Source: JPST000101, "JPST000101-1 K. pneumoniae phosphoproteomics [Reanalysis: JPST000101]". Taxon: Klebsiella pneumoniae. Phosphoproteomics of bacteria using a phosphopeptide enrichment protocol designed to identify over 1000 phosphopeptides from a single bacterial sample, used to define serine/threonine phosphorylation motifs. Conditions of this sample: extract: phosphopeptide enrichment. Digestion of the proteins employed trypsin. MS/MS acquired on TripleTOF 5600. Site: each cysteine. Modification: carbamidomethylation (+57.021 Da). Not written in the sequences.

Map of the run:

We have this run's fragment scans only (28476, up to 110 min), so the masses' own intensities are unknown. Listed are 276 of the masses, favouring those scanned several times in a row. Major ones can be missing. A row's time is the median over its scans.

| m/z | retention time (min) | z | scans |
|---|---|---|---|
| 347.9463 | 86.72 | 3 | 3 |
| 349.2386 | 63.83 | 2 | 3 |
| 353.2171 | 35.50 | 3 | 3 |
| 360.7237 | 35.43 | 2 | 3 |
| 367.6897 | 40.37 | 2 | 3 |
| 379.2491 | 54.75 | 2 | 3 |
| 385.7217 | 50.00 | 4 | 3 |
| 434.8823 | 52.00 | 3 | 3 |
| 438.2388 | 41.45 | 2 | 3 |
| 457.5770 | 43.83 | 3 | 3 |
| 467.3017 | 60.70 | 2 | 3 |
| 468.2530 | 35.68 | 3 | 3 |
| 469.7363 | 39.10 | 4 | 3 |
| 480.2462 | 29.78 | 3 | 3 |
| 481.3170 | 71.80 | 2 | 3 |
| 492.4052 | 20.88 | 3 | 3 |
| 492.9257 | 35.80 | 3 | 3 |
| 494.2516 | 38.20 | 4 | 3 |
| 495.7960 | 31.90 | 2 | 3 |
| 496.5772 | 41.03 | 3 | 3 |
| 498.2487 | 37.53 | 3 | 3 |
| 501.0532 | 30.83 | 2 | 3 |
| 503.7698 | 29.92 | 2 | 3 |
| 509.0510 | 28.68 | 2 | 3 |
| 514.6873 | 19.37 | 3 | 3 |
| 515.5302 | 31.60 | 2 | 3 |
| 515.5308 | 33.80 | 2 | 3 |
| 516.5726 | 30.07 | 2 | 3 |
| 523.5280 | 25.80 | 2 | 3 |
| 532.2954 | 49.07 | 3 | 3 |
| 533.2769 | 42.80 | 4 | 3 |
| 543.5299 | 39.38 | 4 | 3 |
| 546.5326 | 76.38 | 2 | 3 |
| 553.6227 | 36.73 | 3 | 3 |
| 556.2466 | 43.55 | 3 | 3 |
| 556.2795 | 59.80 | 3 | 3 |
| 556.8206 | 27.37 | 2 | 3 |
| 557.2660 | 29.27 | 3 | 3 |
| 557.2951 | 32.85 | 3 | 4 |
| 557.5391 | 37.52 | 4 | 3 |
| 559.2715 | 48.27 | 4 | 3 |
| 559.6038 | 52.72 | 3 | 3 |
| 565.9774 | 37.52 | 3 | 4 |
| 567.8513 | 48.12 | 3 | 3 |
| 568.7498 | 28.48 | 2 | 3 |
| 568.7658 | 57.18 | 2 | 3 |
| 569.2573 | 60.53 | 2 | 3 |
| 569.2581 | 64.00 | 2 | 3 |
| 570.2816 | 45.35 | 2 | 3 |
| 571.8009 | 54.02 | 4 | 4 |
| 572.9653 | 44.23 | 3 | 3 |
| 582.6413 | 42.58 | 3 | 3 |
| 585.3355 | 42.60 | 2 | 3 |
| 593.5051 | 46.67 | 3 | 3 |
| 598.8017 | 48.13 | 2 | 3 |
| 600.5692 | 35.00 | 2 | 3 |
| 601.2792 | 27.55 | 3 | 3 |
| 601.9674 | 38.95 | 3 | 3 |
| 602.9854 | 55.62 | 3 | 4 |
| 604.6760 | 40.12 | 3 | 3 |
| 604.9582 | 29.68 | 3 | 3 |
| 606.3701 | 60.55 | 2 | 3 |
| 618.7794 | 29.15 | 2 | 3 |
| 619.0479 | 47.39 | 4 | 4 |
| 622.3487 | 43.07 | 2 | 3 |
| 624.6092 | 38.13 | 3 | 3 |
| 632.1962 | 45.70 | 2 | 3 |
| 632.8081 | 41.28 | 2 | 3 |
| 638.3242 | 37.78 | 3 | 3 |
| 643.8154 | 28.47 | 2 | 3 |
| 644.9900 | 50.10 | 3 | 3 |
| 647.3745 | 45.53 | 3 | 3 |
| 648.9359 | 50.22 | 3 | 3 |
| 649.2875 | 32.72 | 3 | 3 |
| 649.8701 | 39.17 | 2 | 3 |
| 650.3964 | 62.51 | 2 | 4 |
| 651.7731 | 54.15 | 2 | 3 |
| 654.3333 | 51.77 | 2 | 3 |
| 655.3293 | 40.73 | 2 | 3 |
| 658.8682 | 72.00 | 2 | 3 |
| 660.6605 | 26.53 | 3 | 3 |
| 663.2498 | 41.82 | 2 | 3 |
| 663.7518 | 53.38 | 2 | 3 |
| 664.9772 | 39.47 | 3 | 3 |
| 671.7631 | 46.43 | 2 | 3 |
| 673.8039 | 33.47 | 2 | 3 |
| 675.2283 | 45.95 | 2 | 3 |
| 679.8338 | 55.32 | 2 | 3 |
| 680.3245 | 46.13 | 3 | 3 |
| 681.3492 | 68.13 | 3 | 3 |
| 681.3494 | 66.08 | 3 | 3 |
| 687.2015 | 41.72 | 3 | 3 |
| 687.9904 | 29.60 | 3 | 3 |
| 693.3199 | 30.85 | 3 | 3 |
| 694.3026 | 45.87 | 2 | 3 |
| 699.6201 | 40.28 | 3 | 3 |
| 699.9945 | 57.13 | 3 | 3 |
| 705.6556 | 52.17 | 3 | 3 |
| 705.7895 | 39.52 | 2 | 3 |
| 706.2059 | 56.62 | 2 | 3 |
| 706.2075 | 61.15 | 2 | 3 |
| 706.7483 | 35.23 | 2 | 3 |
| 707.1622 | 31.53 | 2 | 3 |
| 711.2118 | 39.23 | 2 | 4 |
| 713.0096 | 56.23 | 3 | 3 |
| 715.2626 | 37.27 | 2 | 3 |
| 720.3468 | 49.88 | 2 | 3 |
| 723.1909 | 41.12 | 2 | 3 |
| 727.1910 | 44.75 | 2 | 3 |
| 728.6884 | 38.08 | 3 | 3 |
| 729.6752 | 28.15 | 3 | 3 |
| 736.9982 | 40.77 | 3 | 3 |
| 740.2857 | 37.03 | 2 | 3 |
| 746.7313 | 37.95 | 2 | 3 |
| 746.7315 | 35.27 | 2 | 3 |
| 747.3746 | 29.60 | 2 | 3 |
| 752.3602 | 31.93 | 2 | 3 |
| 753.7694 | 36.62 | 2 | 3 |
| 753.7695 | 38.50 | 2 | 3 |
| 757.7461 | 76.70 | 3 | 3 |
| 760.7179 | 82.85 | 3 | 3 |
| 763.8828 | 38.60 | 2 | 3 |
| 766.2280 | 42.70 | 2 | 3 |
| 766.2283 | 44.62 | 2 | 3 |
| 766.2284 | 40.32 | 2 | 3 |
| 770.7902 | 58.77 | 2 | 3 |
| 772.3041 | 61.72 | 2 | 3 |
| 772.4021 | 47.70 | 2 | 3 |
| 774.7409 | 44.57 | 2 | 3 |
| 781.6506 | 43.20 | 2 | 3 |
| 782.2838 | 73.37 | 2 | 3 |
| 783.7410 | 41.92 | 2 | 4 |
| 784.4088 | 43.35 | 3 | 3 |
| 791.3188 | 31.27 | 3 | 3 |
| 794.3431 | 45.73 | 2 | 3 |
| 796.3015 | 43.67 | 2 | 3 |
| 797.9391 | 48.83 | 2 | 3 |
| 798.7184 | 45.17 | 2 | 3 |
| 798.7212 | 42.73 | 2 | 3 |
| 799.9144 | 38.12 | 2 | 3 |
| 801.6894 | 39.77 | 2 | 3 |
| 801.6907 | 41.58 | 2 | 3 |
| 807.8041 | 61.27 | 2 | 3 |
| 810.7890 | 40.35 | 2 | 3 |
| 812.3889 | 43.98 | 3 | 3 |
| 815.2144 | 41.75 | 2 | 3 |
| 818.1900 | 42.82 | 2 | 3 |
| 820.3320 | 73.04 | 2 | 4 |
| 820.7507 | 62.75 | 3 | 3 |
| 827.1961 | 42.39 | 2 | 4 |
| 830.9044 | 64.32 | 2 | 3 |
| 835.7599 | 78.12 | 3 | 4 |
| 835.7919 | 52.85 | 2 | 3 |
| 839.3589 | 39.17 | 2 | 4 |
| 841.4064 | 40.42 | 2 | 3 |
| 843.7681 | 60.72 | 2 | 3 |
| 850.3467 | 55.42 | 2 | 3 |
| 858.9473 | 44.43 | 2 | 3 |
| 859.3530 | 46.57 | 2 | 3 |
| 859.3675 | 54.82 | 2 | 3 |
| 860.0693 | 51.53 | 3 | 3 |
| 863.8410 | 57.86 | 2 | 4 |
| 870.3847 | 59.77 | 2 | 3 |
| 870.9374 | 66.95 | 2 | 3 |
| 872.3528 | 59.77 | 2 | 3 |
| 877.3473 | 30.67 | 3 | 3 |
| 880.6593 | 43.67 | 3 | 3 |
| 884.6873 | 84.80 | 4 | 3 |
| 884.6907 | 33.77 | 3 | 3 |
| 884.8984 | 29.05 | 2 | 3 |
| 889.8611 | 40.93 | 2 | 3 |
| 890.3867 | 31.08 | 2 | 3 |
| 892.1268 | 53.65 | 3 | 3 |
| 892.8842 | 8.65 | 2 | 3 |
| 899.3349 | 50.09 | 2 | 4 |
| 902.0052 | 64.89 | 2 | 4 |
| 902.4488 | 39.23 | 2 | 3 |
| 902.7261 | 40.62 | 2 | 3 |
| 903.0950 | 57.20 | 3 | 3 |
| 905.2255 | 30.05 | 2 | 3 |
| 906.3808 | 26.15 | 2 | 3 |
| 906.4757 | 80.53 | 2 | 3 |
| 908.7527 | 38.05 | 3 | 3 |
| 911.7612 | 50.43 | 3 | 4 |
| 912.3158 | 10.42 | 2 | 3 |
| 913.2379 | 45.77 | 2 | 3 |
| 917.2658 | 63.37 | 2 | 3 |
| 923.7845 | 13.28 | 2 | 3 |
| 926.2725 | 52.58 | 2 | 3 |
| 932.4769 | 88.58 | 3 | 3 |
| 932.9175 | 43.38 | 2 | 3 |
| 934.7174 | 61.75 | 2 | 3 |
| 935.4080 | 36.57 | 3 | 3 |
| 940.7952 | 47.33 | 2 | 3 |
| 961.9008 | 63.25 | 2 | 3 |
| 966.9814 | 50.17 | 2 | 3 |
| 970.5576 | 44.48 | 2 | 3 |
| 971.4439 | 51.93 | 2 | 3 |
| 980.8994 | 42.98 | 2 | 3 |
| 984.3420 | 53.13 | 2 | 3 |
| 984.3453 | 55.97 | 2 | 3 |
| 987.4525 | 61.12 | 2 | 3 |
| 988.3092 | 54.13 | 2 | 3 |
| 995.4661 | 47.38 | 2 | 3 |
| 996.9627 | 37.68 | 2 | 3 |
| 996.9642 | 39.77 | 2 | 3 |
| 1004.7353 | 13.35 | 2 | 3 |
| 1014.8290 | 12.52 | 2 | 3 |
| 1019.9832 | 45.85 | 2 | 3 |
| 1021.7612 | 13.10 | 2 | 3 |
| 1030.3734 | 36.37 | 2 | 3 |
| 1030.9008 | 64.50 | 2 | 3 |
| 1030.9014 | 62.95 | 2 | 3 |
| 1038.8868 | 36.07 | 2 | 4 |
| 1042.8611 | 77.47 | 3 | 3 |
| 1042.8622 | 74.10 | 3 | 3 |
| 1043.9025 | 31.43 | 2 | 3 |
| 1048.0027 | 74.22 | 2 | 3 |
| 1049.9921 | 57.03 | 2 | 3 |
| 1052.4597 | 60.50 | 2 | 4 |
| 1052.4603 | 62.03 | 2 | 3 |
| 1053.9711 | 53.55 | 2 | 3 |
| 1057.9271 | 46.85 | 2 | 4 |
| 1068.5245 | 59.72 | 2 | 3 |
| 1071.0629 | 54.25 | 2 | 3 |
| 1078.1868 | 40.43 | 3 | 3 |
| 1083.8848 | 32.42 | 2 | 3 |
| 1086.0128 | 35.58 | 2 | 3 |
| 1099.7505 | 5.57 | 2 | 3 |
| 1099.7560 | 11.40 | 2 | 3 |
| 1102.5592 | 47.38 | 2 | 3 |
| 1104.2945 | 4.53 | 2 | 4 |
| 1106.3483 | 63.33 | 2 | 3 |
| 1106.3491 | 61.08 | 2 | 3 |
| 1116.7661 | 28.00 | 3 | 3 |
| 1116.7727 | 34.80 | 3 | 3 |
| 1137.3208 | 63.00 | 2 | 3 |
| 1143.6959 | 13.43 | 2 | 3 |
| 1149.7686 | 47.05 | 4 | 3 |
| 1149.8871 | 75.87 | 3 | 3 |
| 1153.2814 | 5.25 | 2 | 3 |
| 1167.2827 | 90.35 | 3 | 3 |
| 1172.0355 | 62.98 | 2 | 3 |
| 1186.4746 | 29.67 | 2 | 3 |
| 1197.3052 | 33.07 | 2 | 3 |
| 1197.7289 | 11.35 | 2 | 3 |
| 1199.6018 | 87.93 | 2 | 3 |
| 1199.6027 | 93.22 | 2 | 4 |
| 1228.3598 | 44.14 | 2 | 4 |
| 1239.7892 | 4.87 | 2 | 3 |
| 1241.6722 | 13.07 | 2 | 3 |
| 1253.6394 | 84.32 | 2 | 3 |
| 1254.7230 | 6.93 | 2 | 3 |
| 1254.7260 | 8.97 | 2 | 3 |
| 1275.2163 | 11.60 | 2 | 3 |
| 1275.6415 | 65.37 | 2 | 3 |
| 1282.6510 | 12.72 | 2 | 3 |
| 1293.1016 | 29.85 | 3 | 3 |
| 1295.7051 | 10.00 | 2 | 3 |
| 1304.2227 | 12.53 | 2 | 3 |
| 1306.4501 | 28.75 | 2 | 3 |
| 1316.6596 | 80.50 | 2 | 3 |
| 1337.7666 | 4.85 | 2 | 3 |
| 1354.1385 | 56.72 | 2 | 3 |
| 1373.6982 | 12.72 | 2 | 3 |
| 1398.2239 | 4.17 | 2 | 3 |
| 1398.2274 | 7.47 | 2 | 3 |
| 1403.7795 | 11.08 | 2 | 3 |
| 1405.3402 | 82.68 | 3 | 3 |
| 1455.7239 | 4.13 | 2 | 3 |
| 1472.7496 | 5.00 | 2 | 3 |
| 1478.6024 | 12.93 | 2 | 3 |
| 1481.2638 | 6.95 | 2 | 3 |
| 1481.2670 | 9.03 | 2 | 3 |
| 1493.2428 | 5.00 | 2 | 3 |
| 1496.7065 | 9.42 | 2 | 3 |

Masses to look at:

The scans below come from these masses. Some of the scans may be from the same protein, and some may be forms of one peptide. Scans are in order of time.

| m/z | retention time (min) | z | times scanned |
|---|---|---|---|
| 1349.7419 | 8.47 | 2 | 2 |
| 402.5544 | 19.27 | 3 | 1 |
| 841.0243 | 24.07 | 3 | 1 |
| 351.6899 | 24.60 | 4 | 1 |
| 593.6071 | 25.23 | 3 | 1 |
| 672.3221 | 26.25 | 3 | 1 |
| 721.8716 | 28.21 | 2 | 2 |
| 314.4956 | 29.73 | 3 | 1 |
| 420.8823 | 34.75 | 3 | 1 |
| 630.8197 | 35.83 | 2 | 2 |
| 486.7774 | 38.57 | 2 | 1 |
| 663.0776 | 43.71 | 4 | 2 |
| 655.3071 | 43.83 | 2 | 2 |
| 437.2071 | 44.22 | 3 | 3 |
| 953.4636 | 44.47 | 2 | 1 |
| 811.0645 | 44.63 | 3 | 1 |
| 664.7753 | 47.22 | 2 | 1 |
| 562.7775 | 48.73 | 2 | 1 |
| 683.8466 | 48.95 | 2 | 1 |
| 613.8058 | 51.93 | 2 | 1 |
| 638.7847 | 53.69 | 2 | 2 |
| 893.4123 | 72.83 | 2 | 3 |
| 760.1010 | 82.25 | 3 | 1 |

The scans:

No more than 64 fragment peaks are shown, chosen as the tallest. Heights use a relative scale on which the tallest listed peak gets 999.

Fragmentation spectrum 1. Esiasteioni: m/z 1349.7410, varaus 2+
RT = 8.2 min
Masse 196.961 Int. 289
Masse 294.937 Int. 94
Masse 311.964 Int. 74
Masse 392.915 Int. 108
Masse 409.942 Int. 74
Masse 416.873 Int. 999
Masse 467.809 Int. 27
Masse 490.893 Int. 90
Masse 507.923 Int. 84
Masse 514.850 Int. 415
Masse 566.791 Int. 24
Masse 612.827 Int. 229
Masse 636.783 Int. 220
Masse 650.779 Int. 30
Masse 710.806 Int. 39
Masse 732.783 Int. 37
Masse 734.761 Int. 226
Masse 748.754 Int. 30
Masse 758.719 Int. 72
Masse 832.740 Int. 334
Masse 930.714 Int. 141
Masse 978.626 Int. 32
Best candidate: not identified

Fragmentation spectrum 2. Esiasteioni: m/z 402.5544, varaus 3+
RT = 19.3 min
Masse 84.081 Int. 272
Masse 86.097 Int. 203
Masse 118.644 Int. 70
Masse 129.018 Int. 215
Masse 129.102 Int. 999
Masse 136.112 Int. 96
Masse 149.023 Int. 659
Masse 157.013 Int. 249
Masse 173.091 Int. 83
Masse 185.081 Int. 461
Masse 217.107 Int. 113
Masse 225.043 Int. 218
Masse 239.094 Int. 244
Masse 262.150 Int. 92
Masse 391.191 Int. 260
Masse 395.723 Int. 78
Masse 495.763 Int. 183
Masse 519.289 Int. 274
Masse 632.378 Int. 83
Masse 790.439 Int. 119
Best candidate: SKAESALKESR [99%]
Identified fragments:
519.29 → y4
84.08 → imm K-NH3
391.19 → y3
86.10 → imm L/I
495.76 → y9^2
790.44 → y7
262.15 → y2
395.72 → y7^2

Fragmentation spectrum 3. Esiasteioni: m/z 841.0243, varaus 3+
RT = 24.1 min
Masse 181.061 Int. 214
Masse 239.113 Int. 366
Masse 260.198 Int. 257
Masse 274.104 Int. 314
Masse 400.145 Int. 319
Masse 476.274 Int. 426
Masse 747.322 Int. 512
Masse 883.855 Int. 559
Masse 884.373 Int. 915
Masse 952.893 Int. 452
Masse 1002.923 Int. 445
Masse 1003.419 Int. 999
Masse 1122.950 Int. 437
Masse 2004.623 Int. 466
Best candidate: SADGSVTHTGDN(deam)RTGEGDGDDESLK [70%]
Identified fragments:
1003.42 → y19^2 isotope
747.32 → y14^2
1002.92 → y19^2
476.27 → y4
239.11 → int. TH
400.15 → b5-H2O
274.10 → b3
260.20 → y2

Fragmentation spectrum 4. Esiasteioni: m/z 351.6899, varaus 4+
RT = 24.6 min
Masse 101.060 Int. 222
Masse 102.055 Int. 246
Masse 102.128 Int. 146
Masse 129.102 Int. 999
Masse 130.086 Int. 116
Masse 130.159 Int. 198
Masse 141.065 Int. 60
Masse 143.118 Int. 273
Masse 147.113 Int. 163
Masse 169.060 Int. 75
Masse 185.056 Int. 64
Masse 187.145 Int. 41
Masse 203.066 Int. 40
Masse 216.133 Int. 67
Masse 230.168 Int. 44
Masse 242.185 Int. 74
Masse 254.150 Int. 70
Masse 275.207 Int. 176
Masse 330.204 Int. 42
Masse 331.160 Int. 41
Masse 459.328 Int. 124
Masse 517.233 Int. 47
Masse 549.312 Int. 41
Best candidate: EGISKDDAEALKK [90%]
Identified fragments:
129.10 → y1-H2O
102.06 → a1
275.21 → y2
147.11 → y1
459.33 → y4
130.09 → y1-NH3
169.06 → b2-H2O
230.17 → y4^2
330.20 → y6^2
331.16 → int. SKD

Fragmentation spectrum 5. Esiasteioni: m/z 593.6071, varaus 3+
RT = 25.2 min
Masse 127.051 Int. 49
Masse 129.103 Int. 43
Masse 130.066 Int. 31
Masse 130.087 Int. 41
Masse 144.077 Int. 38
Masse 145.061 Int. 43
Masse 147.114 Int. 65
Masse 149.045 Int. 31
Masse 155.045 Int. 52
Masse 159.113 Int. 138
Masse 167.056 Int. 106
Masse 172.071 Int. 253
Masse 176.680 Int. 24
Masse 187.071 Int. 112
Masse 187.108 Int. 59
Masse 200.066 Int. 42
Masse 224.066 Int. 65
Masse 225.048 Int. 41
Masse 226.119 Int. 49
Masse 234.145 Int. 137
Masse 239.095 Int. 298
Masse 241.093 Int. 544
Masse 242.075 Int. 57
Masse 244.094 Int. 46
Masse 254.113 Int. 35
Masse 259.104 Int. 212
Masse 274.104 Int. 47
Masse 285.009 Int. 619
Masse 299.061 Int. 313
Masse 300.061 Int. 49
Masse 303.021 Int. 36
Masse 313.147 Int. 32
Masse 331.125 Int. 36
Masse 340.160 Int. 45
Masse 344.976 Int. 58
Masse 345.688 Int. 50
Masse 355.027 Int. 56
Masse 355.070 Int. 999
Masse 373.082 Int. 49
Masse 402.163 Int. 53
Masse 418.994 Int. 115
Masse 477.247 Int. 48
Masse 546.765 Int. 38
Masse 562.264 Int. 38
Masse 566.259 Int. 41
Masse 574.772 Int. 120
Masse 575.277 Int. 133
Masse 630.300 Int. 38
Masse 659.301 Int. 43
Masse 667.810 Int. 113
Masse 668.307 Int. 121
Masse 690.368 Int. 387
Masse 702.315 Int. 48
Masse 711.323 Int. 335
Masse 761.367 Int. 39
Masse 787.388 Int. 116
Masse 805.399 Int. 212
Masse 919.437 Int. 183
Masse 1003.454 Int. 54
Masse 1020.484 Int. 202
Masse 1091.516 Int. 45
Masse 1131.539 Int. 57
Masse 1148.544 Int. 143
Best candidate: NGSVSGEGATNN(deam)GRGWSK [99%]
Identified fragments:
241.09 → b3-H2O
690.37 → y6
711.32 → y14^2
172.07 → b2
259.10 → b3
805.40 → y7
1020.48 → y9
919.44 → y8
1148.54 → y11
159.11 → int. SV-CO
234.15 → y2
575.28 → y11^2 isotope
668.31 → y13^2 isotope
574.77 → y11^2
787.39 → y7-H2O
667.81 → y13^2
187.07 → int. GE
147.11 → y1
187.11 → int. SV
242.08 → b3-NH3
1003.45 → y9-NH3
402.16 → int. ATNN(deam)
155.05 → b2-NH3
345.69 → y6^2
127.05 → int. GS-H2O
702.32 → y14-H2O^2
477.25 → y4
274.10 → int. SGE
244.09 → int. GEG
1091.52 → y10
340.16 → b4-H2O
129.10 → y1-H2O
145.06 → int. GS
659.30 → y13-NH3^2
130.09 → y1-NH3
566.26 → y11-NH3^2
144.08 → a2
331.13 → int. TNN(deam)

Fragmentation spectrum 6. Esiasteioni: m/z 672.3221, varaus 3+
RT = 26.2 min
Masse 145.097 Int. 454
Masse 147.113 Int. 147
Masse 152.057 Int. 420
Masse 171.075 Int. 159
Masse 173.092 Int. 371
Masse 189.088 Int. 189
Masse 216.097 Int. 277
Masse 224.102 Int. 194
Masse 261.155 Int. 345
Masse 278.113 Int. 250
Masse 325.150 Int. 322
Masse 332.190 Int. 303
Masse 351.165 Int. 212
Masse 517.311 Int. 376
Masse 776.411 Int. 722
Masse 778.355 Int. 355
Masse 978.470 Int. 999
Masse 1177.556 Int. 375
Best candidate: ATSTVTGGYAQSDMQGKANK [90%]
Identified fragments:
978.47 → y9
776.41 → y7
145.10 → a2
517.31 → y5
1177.56 → y11
173.09 → b2
261.16 → y2
332.19 → y3
216.10 → int. QS
278.11 → int. GGY
189.09 → int. TS
171.08 → int. TS-H2O
147.11 → y1

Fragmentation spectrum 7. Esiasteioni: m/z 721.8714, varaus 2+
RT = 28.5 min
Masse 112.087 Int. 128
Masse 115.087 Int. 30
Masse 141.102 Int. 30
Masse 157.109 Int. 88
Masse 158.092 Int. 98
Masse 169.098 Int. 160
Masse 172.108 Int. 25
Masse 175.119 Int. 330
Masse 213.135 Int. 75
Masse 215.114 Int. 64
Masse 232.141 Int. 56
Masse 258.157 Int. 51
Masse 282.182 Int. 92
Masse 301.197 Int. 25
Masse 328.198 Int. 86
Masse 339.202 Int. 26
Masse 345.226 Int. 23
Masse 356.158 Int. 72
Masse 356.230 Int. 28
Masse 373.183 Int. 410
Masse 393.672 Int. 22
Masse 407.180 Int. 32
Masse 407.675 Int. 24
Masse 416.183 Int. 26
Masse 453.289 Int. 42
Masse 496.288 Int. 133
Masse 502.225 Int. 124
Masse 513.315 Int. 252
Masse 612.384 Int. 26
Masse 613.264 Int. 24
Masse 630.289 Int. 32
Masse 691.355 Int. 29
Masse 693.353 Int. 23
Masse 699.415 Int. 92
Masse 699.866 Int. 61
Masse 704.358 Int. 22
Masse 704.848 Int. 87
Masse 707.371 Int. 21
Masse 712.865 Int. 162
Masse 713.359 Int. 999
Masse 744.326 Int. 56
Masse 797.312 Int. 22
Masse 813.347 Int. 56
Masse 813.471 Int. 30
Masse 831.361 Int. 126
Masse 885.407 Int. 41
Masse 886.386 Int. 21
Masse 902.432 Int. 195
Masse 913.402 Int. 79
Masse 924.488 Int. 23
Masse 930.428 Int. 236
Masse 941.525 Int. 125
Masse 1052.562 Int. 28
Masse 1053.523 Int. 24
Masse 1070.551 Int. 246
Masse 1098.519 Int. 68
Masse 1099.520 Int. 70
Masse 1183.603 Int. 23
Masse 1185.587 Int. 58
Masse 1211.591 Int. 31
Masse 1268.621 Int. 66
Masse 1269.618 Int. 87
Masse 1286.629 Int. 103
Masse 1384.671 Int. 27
Best candidate: RTDEQNSVPALGR [99%]
Identified fragments:
713.36 → parent-NH3^2
373.18 → b3
175.12 → y1
513.32 → y5
1070.55 → y10
930.43 → b8
902.43 → a8
712.87 → parent-H2O^2
169.10 → int. PA
496.29 → y5-NH3
112.09 → imm R-NH3
831.36 → b7
941.53 → y9
502.23 → b4
1286.63 → y12
158.09 → y1-NH3
282.18 → int. PAL
699.42 → y7
157.11 → y1-H2O
1269.62 → y12-NH3
328.20 → y3-NH3
913.40 → b8-NH3
356.16 → b3-NH3
1099.52 → b10 isotope
1098.52 → b10
1268.62 → b12
215.11 → y2-NH3
1185.59 → y11
232.14 → y2
744.33 → b6
813.35 → b7-H2O
258.16 → b2
407.18 → b7-H2O^2
630.29 → b5
1211.59 → b11
141.10 → int. PA-CO
612.38 → y6
339.20 → int. PALG
416.18 → b7^2
613.26 → b5-NH3
1053.52 → y10-NH3
407.68 → b7-NH3^2
924.49 → y9-NH3
1183.60 → a11
345.23 → y3

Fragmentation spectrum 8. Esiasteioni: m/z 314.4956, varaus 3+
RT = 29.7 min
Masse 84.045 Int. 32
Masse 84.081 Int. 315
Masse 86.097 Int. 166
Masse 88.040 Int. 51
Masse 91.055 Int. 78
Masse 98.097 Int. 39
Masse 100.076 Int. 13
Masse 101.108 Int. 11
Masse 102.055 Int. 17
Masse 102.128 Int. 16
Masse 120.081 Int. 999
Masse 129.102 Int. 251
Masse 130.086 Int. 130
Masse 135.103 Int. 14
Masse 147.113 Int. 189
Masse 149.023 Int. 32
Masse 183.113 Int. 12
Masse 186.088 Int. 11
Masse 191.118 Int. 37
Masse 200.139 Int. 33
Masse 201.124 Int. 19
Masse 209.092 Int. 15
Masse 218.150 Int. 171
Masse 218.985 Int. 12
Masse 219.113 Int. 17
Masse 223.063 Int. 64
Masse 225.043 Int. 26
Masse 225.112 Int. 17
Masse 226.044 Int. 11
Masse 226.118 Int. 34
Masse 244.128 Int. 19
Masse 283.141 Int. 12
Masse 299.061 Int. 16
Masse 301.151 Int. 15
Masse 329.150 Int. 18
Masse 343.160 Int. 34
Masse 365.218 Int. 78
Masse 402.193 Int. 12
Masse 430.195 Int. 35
Best candidate: DKGEFFAK [99%]
Identified fragments:
120.08 → imm F
84.08 → imm K-NH3
129.10 → y1-H2O
147.11 → y1
218.15 → y2
130.09 → y1-NH3
365.22 → y3
88.04 → a1
191.12 → int. FA-CO
430.20 → b4
226.12 → b2-H2O
200.14 → y2-H2O
84.05 → imm E-H2O
201.12 → y2-NH3
244.13 → b2
102.06 → imm E
219.11 → int. FA
301.15 → b3
283.14 → b3-H2O
183.11 → y3^2
101.11 → imm K

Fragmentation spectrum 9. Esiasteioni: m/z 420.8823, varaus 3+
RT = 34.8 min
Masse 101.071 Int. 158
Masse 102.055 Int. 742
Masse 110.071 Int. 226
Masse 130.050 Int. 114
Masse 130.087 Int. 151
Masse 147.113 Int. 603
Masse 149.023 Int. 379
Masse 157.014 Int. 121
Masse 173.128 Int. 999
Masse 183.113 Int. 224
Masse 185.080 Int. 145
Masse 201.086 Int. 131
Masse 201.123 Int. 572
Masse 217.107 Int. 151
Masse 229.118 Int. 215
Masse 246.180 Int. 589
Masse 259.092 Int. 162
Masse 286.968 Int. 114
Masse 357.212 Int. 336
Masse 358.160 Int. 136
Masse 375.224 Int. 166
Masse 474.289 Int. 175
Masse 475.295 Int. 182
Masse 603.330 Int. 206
Best candidate: SLEEAGAEVEVK [99%]
Identified fragments:
173.13 → a2
102.06 → imm E
147.11 → y1
246.18 → y2
201.12 → b2
357.21 → y3-H2O
183.11 → b2-H2O
229.12 → int. EV
603.33 → y5
474.29 → y4
375.22 → y3
259.09 → int. EE
130.09 → y1-NH3
358.16 → int. EVE
201.09 → int. EA

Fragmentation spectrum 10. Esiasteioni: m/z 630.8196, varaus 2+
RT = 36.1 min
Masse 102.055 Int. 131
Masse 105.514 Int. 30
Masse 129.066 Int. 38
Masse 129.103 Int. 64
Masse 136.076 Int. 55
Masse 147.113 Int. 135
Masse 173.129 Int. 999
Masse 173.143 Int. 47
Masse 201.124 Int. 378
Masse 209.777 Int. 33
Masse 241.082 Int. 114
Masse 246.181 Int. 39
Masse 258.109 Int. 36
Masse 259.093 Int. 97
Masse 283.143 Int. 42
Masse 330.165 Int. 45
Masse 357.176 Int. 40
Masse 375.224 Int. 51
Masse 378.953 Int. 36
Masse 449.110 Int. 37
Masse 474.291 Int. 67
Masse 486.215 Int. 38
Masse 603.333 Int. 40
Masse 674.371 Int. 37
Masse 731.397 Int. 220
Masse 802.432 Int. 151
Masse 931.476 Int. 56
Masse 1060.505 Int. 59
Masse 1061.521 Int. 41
The same neutral mass as scan 9, in a different charge state. Recurring here: scan 9's b2, y1, y2, y3, y4 and y5.
Best candidate: SLEEAGAEVEVK [99%]
Identified fragments:
173.13 → a2
201.12 → b2
731.40 → y7
802.43 → y8
147.11 → y1
102.06 → imm E
241.08 → int. EE-H2O
259.09 → int. EE
474.29 → y4
129.10 → y1-H2O
1060.51 → y10
931.48 → y9
375.22 → y3
330.17 → b3
603.33 → y5
357.18 → int. GAEV
246.18 → y2
129.07 → int. AG
674.37 → y6
258.11 → int. EAG

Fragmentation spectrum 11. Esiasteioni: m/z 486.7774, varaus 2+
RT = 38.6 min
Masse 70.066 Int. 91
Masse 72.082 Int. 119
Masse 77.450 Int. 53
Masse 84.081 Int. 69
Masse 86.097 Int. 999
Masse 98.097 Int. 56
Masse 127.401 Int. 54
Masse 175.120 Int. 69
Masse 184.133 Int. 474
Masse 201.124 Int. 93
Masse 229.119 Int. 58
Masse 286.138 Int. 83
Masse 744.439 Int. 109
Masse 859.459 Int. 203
Best candidate: IDGLNTALR [98%]
Identified fragments:
86.10 → imm L/I
859.46 → y8
744.44 → y7
201.12 → a2
286.14 → b3
175.12 → y1
229.12 → b2

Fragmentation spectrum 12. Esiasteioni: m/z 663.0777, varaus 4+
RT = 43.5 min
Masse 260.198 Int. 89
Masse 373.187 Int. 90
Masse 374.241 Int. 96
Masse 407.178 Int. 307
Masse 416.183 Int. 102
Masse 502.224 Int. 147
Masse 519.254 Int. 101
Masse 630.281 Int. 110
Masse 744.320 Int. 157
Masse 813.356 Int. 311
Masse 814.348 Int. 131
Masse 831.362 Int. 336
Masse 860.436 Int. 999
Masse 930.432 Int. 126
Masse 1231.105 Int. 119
Against scan 7, this peptide measures about 1206.55 Da heavier. Shared peaks include scan 7's b3, b4, b5, b6, b7, b7^2 and b8.
Best candidate: RTDEQNSVPALGRGDNAETYTGGLK [90%]
Identified fragments:
860.44 → y17^2
831.36 → b7
813.36 → b7-H2O
407.18 → b7-H2O^2
744.32 → b6
502.22 → b4
814.35 → b7-NH3
930.43 → b8
630.28 → b5
416.18 → b7^2
374.24 → y4
373.19 → b3
260.20 → y2

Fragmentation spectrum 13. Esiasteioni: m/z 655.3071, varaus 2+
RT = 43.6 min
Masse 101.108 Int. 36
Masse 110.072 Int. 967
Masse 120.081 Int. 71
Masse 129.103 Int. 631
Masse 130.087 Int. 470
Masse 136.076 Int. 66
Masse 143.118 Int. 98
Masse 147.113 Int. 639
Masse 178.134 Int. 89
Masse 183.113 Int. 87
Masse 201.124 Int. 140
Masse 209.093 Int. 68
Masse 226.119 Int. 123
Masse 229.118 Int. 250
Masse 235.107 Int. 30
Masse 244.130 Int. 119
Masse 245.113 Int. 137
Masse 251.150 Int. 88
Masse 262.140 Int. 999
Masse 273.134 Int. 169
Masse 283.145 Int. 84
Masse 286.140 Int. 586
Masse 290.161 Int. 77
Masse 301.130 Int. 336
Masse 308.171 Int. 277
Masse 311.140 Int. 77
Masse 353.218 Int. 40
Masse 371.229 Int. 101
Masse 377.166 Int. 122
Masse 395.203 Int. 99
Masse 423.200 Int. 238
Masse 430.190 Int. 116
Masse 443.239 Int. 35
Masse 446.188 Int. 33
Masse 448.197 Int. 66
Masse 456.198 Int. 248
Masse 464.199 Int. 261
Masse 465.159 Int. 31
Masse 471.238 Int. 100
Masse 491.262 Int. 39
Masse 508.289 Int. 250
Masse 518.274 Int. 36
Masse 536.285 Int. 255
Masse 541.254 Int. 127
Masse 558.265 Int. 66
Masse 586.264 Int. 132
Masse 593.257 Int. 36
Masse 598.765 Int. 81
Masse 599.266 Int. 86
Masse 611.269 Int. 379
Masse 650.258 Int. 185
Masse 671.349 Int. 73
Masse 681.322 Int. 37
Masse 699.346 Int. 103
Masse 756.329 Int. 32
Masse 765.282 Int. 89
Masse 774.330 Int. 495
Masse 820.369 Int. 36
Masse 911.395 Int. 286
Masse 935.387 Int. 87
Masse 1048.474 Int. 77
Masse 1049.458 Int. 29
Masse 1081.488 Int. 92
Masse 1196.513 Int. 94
Best candidate: IDGLHYFSDDK [99%]
Identified fragments:
262.14 → y2
110.07 → imm H
147.11 → y1
129.10 → y1-H2O
286.14 → b3
774.33 → y6
130.09 → y1-NH3
611.27 → y5
301.13 → int. HY
911.40 → y7
308.17 → int. GLH
464.20 → y4
536.29 → b5
229.12 → b2
508.29 → a5
456.20 → y7^2
423.20 → int. DGLH
273.13 → int. HY-CO
201.12 → a2
245.11 → y2-NH3
541.25 → y9^2
377.17 → y3
244.13 → y2-H2O
699.35 → b6
471.24 → int. GLHY
1196.51 → y10
1081.49 → y9
251.15 → int. LH
599.27 → y10^2 isotope
283.15 → int. YF-CO
598.77 → y10^2
1048.47 → b9
311.14 → int. YF
671.35 → a6
120.08 → imm F
448.20 → int. HYF
136.08 → imm Y
593.26 → y5-H2O
101.11 → imm K
518.27 → b5-H2O
446.19 → y4-H2O
465.16 → int. FSDD
235.11 → int. FS

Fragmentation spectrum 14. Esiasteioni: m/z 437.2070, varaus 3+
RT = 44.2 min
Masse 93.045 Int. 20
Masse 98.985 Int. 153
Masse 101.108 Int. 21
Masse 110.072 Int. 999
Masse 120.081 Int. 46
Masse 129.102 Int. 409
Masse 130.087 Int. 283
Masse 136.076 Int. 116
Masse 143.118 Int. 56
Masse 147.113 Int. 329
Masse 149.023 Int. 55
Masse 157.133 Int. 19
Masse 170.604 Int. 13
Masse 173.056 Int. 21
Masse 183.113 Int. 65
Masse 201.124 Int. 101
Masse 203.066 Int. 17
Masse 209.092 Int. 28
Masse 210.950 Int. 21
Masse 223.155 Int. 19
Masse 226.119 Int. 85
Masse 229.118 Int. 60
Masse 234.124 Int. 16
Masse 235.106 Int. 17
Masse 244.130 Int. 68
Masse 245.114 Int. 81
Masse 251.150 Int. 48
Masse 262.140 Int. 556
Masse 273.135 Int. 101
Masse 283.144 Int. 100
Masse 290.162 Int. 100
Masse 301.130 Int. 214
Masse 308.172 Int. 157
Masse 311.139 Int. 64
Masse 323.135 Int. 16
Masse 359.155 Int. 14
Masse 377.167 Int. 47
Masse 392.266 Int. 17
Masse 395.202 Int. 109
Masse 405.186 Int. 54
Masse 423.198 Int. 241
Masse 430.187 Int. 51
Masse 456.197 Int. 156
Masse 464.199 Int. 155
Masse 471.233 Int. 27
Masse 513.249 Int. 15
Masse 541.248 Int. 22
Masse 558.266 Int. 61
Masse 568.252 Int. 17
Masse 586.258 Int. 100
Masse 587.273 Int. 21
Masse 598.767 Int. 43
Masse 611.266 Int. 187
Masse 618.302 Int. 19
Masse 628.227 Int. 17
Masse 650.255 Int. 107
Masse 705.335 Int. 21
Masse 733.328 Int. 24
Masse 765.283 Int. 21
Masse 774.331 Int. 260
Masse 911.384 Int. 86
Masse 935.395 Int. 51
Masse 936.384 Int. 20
Same neutral mass as scan 13, at another charge. Recurring here: scan 13's y3, y4, y5, y6, y7, y7^2, y9^2 and y10^2.
Best candidate: IDGLHYFSDDK [99%]
Identified fragments:
110.07 → imm H
262.14 → y2
129.10 → y1-H2O
147.11 → y1
130.09 → y1-NH3
774.33 → y6
423.20 → int. DGLH
301.13 → int. HY
611.27 → y5
308.17 → int. GLH
456.20 → y7^2
464.20 → y4
136.08 → imm Y
273.14 → int. HY-CO
201.12 → a2
283.14 → int. YF-CO
911.38 → y7
245.11 → y2-NH3
244.13 → y2-H2O
311.14 → int. YF
229.12 → b2
251.15 → int. LH
377.17 → y3
120.08 → imm F
598.77 → y10^2
471.23 → int. GLHY
541.25 → y9^2
101.11 → imm K
173.06 → int. DG
223.16 → int. LH-CO
203.07 → int. SD
235.11 → int. FS
359.16 → y3-H2O

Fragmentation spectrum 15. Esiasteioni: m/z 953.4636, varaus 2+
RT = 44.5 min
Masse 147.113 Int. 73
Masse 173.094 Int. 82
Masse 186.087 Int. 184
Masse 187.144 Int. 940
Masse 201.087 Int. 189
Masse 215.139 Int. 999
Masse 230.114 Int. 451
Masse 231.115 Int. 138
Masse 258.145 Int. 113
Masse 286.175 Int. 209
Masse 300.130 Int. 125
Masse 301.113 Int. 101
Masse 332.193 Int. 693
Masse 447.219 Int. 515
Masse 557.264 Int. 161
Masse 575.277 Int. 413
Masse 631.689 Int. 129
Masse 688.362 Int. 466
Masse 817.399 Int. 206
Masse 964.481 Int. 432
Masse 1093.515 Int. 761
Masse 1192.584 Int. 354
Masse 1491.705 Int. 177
Best candidate: TLAEGQNVEFEIQDGQK [99%]
Identified fragments:
215.14 → b2
187.14 → a2
1093.52 → y9
332.19 → y3
447.22 → y4
688.36 → y6
964.48 → y8
575.28 → y5
1192.58 → y10
286.18 → b3
817.40 → y7
201.09 → int. AE
186.09 → int. GQ
1491.71 → y13
557.26 → y5-H2O
300.13 → int. GQN
258.15 → y2-NH3
301.11 → int. QDG
173.09 → int. AE-CO
147.11 → y1

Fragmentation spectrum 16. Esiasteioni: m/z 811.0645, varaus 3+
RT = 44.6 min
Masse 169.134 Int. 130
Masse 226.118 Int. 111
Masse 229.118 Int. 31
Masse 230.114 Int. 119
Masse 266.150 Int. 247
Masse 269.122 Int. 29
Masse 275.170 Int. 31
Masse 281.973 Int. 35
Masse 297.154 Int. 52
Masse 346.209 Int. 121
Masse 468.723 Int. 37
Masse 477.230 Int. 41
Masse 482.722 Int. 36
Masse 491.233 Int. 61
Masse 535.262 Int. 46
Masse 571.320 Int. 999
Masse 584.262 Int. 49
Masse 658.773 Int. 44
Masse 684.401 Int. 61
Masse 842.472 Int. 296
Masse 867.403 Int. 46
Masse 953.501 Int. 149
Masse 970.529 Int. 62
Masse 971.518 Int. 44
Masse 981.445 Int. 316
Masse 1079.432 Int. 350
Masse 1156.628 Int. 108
Best candidate: S(ph)QTVHFQGNPVSVQGTIPQAGAK [60%]; or SQT(ph)VHFQGNPVSVQGTIPQAGAK [25%]
Identified fragments, assuming the first:
571.32 → y6
1079.43 → b9
981.45 → b9-H3PO4
842.47 → y9
953.50 → y10-NH3
346.21 → y4
230.11 → int. QT
226.12 → int. PQ
1156.63 → y12
970.53 → y10
491.23 → b9-H3PO4^2
684.40 → y7
297.15 → int. PQA
535.26 → b5-H3PO4
867.40 → b8-H3PO4
275.17 → y3
269.12 → int. GNP

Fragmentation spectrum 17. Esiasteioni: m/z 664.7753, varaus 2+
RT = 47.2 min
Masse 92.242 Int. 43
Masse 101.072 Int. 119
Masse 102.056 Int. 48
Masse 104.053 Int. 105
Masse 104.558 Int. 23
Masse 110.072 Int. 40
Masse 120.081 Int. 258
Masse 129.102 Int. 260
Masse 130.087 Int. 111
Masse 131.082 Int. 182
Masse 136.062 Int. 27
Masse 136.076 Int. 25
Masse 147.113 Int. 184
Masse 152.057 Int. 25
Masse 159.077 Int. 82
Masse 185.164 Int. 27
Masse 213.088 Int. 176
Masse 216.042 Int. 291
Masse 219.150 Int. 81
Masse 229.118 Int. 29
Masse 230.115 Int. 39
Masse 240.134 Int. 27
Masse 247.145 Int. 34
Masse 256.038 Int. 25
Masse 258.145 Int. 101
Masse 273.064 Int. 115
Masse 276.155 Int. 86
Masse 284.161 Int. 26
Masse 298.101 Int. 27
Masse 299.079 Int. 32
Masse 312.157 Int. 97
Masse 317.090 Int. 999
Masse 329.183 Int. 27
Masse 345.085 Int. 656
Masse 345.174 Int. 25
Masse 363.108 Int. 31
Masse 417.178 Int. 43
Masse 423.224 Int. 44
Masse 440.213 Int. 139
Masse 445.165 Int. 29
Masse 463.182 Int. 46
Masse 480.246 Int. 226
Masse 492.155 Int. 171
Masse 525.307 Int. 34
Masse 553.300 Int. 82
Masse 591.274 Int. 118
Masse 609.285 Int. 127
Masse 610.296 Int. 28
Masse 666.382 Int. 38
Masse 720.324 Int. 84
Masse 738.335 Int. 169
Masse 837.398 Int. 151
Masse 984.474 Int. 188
Best candidate: TY(ph)FVEEGFEK [99%]
Identified fragments:
317.09 → a2
345.09 → b2
216.04 → imm Y(ph)
129.10 → y1-H2O
120.08 → imm F
480.25 → y4
984.47 → y8
147.11 → y1
492.16 → b3
738.34 → y6
837.40 → y7
609.29 → y5
591.27 → y5-H2O
130.09 → y1-NH3
258.15 → y2-H2O
276.16 → y2
720.32 → y6-H2O
219.15 → int. FV-CO
102.06 → imm E
463.18 → int. EEGF
423.22 → y3
247.15 → int. FV
229.12 → int. VE
136.08 → imm Y

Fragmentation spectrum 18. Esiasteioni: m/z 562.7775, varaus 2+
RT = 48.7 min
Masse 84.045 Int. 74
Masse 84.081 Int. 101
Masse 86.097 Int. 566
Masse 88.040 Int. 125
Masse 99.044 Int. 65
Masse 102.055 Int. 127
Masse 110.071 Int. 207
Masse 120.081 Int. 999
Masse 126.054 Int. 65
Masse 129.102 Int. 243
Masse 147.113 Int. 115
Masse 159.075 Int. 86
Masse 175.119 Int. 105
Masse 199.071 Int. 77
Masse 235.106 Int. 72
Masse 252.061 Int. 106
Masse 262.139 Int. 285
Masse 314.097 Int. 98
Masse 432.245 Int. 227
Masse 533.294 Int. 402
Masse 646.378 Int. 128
Best candidate: ESDFLTGLDK [99%]
Identified fragments:
120.08 → imm F
86.10 → imm L/I
533.29 → y5
262.14 → y2
129.10 → y1-H2O
432.25 → y4
646.38 → y6
102.06 → a1
88.04 → imm D
147.11 → y1
84.08 → imm K-NH3
314.10 → b3-H2O
159.08 → int. TG
199.07 → b2-H2O
84.05 → imm E-H2O

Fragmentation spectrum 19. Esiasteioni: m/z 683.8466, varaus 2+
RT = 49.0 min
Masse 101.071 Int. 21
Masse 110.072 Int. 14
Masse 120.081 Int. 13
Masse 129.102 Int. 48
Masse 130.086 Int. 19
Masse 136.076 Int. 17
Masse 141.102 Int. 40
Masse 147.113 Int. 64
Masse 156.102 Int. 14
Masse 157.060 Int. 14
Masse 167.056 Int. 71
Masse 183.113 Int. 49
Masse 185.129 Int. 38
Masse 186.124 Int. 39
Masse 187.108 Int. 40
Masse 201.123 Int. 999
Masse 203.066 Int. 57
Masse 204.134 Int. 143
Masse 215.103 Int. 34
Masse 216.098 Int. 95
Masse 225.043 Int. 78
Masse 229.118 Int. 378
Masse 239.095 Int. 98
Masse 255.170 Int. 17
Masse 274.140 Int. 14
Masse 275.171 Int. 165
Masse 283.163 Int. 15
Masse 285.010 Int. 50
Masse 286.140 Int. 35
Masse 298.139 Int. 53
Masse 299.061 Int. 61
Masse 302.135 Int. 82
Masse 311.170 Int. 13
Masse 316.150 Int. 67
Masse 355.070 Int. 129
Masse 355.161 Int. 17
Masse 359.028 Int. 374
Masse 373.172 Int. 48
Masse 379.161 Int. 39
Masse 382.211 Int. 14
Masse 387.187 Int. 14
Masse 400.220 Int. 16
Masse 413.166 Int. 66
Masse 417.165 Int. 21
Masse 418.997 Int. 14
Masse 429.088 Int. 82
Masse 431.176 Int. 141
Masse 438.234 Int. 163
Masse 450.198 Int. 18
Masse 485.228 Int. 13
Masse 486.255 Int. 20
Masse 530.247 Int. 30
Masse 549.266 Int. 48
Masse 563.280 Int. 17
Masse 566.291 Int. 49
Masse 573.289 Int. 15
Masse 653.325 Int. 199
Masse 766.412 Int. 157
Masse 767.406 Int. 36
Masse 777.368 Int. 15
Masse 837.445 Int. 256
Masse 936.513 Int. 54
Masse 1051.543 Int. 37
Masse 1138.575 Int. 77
Best candidate: DLSDVALSQYAGK [99%]
Identified fragments:
201.12 → a2
229.12 → b2
837.45 → y8
653.33 → y6
275.17 → y3
438.23 → y4
766.41 → y7
204.13 → y2
431.18 → b4
216.10 → int. SQ
302.14 → int. SDV
1138.58 → y11
316.15 → b3
413.17 → b4-H2O
147.11 → y1
203.07 → int. SD
936.51 → y9
298.14 → b3-H2O
566.29 → y5
129.10 → y1-H2O
549.27 → y5-NH3
373.17 → int. SDVA
187.11 → y2-NH3
379.16 → int. SQY
186.12 → y2-H2O
185.13 → int. AL
1051.54 → y10
286.14 → int. DVA
215.10 → int. DV
530.25 → b5
101.07 → imm Q
130.09 → y1-NH3
450.20 → int. SQYA
136.08 → imm Y
400.22 → int. ALSQ

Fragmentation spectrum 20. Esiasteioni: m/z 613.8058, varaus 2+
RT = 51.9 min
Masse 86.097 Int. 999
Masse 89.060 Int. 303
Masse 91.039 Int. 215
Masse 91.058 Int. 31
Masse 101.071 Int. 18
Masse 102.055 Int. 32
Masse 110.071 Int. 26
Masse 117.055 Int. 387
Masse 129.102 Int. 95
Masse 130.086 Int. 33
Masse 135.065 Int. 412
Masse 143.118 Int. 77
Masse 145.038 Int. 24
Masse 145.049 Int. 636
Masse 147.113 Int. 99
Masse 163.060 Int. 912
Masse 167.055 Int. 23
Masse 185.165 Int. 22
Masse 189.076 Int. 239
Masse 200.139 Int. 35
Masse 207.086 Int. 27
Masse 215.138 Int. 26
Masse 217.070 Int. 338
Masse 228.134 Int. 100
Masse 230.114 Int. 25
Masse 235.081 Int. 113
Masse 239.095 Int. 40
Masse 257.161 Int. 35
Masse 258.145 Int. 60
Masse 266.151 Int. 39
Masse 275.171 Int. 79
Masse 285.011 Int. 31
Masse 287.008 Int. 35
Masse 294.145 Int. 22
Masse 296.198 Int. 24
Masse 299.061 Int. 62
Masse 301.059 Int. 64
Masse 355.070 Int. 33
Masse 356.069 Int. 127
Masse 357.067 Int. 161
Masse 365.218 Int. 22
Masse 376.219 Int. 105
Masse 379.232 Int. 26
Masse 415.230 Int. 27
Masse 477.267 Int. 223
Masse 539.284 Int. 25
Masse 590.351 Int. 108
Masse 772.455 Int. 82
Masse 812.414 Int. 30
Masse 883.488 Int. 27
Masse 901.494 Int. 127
Best candidate: GGIES(ph)IITTQK [99%]
Identified fragments:
86.10 → imm L/I
477.27 → y4
901.49 → y8-H3PO4
590.35 → y5
376.22 → y3
228.13 → b3
147.11 → y1
129.10 → y1-H2O
772.46 → y7-H3PO4
275.17 → y2
258.15 → y2-NH3
257.16 → y2-H2O
200.14 → a3
130.09 → y1-NH3
102.06 → imm E
539.28 → b6-H3PO4
101.07 → imm Q

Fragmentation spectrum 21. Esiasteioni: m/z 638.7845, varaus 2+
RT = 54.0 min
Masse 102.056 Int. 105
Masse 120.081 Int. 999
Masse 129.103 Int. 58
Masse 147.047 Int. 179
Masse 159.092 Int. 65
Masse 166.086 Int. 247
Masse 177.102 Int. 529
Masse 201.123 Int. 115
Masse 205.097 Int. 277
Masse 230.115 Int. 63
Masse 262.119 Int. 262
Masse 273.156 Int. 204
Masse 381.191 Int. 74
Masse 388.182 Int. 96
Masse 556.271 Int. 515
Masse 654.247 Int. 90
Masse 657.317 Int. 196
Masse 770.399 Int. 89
Best candidate: GFGFITPADGS(ph)K [99%]
Identified fragments:
120.08 → imm F
177.10 → a2
556.27 → y6-H3PO4
205.10 → b2
262.12 → b3
273.16 → y3-H3PO4
657.32 → y7-H3PO4
388.18 → y4-H3PO4
654.25 → y6
770.40 → y8-H3PO4
129.10 → y1-H2O

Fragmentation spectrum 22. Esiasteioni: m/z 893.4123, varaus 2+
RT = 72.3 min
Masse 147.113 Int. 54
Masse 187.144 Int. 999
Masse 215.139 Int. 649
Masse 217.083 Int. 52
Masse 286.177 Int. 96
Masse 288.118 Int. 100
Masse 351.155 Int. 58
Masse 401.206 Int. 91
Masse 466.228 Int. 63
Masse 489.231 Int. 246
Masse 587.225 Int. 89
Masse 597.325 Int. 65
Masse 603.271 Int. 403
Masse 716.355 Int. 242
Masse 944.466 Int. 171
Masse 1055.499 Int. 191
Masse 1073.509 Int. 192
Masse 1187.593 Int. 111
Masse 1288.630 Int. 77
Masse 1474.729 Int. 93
Best candidate: TLADTLEEVLNS(ph)SADK [50%]; or TLADTLEEVLNSS(ph)ADK [50%]
Identified fragments, assuming the first:
187.14 → a2
215.14 → b2
603.27 → y6-H3PO4
489.23 → y5-H3PO4
716.36 → y7-H3PO4
1073.51 → y10-H3PO4
944.47 → y9-H3PO4
288.12 → int. ADT
286.18 → b3
401.21 → b4
597.33 → b6-H2O
147.11 → y1
217.08 → int. DT

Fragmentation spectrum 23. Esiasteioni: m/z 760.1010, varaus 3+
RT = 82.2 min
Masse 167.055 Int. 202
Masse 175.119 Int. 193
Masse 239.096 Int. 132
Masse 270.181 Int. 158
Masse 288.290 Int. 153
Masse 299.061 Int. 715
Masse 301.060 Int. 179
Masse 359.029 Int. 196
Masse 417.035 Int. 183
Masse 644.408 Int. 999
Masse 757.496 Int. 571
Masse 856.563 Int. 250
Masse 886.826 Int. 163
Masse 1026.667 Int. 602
Best candidate: ENPWTGVGIGAAVGLVLGVLLSR [60%]
Identified fragments:
644.41 → y6
1026.67 → y10
757.50 → y7
856.56 → y8
175.12 → y1
270.18 → int. VGI

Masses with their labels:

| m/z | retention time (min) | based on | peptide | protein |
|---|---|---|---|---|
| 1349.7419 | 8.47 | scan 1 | unknown | - |
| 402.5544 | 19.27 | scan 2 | SKAESALKESR | yqjD |
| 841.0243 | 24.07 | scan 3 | SADGSVTHTGDN(deam)RTGEGDGDDESLK (uncertain) | TerD family protein (A0A927DP48), if the peptide is right |
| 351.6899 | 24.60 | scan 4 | EGISKDDAEALKK | rplL |
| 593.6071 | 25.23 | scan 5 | NGSVSGEGATNN(deam)GRGWSK | Porin OmpC (A0AAW9UTY2) |
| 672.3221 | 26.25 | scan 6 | ATSTVTGGYAQSDMQGKANK | ompX |
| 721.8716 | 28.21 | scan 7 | RTDEQNSVPALGR | Porin OmpC (A0AAW9UTY2) |
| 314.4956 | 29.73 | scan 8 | DKGEFFAK | KPN78578_01770 |
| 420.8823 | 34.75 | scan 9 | SLEEAGAEVEVK | rplL |
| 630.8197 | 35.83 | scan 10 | SLEEAGAEVEVK | rplL |
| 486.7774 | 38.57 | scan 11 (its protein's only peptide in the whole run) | IDGLNTALR | DUF1090 domain-containing protein (A0A5C2LKP3) (rests on one peptide) |
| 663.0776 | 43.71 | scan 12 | RTDEQNSVPALGRGDNAETYTGGLK | Porin OmpC (A0AAW9UTY2) |
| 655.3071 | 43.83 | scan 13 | IDGLHYFSDDK | Porin OmpC (A0AAW9UTY2) |
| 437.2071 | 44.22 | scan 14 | IDGLHYFSDDK | Porin OmpC (A0AAW9UTY2) |
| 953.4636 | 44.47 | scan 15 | TLAEGQNVEFEIQDGQK | cspC |
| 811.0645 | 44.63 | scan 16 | S(ph)QTVHFQGNPVSVQGTIPQAGAK (site uncertain) | tpx |
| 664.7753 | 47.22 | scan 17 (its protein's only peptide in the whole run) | TY(ph)FVEEGFEK | lsrF (rests on one peptide) |
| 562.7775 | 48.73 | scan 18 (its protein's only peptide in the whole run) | ESDFLTGLDK | dhaL (rests on one peptide) |
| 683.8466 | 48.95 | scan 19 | DLSDVALSQYAGK | a variant or close relative of tpx |
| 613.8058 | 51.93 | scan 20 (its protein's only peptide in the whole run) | GGIES(ph)IITTQK | rph (rests on one peptide) |
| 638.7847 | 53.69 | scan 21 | GFGFITPADGS(ph)K | cspC |
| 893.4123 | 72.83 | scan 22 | TLADTLEEVLNS(ph)SADK (site uncertain) | yqjD |
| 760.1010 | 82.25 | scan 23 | ENPWTGVGIGAAVGLVLGVLLSR (uncertain) | yqjD, if the peptide is right |

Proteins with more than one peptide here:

- Scans 2 and 22: 2 peptides of DUF883 domain-containing protein (yqjD, A6TED7). These scans cover residues 16-31 and 41-51 of its 101 residues. Scan 23 may belong here too.
- Scans 4, 9 and 10: 2 peptides of Large ribosomal subunit protein bL12 (rplL, A6TGN9). These scans cover residues 97-121 of its 121 residues.
- Scans 5, 7, 12, 13 and 14: 4 peptides of Porin OmpC (FME62_07965, A0AAW9UTY2). These scans cover residues 38-48, 175-192 and 221-245 of its 365 residues.
- Scans 15 and 21: 2 peptides of Cold shock protein CspC (cspC, W9BPN2). These scans cover residues 16-27 and 43-59 of its 69 residues.
- Scans 16 and 19: 2 peptides of Thiol peroxidase (tpx, A0ABD7ULN0) or of its close relatives.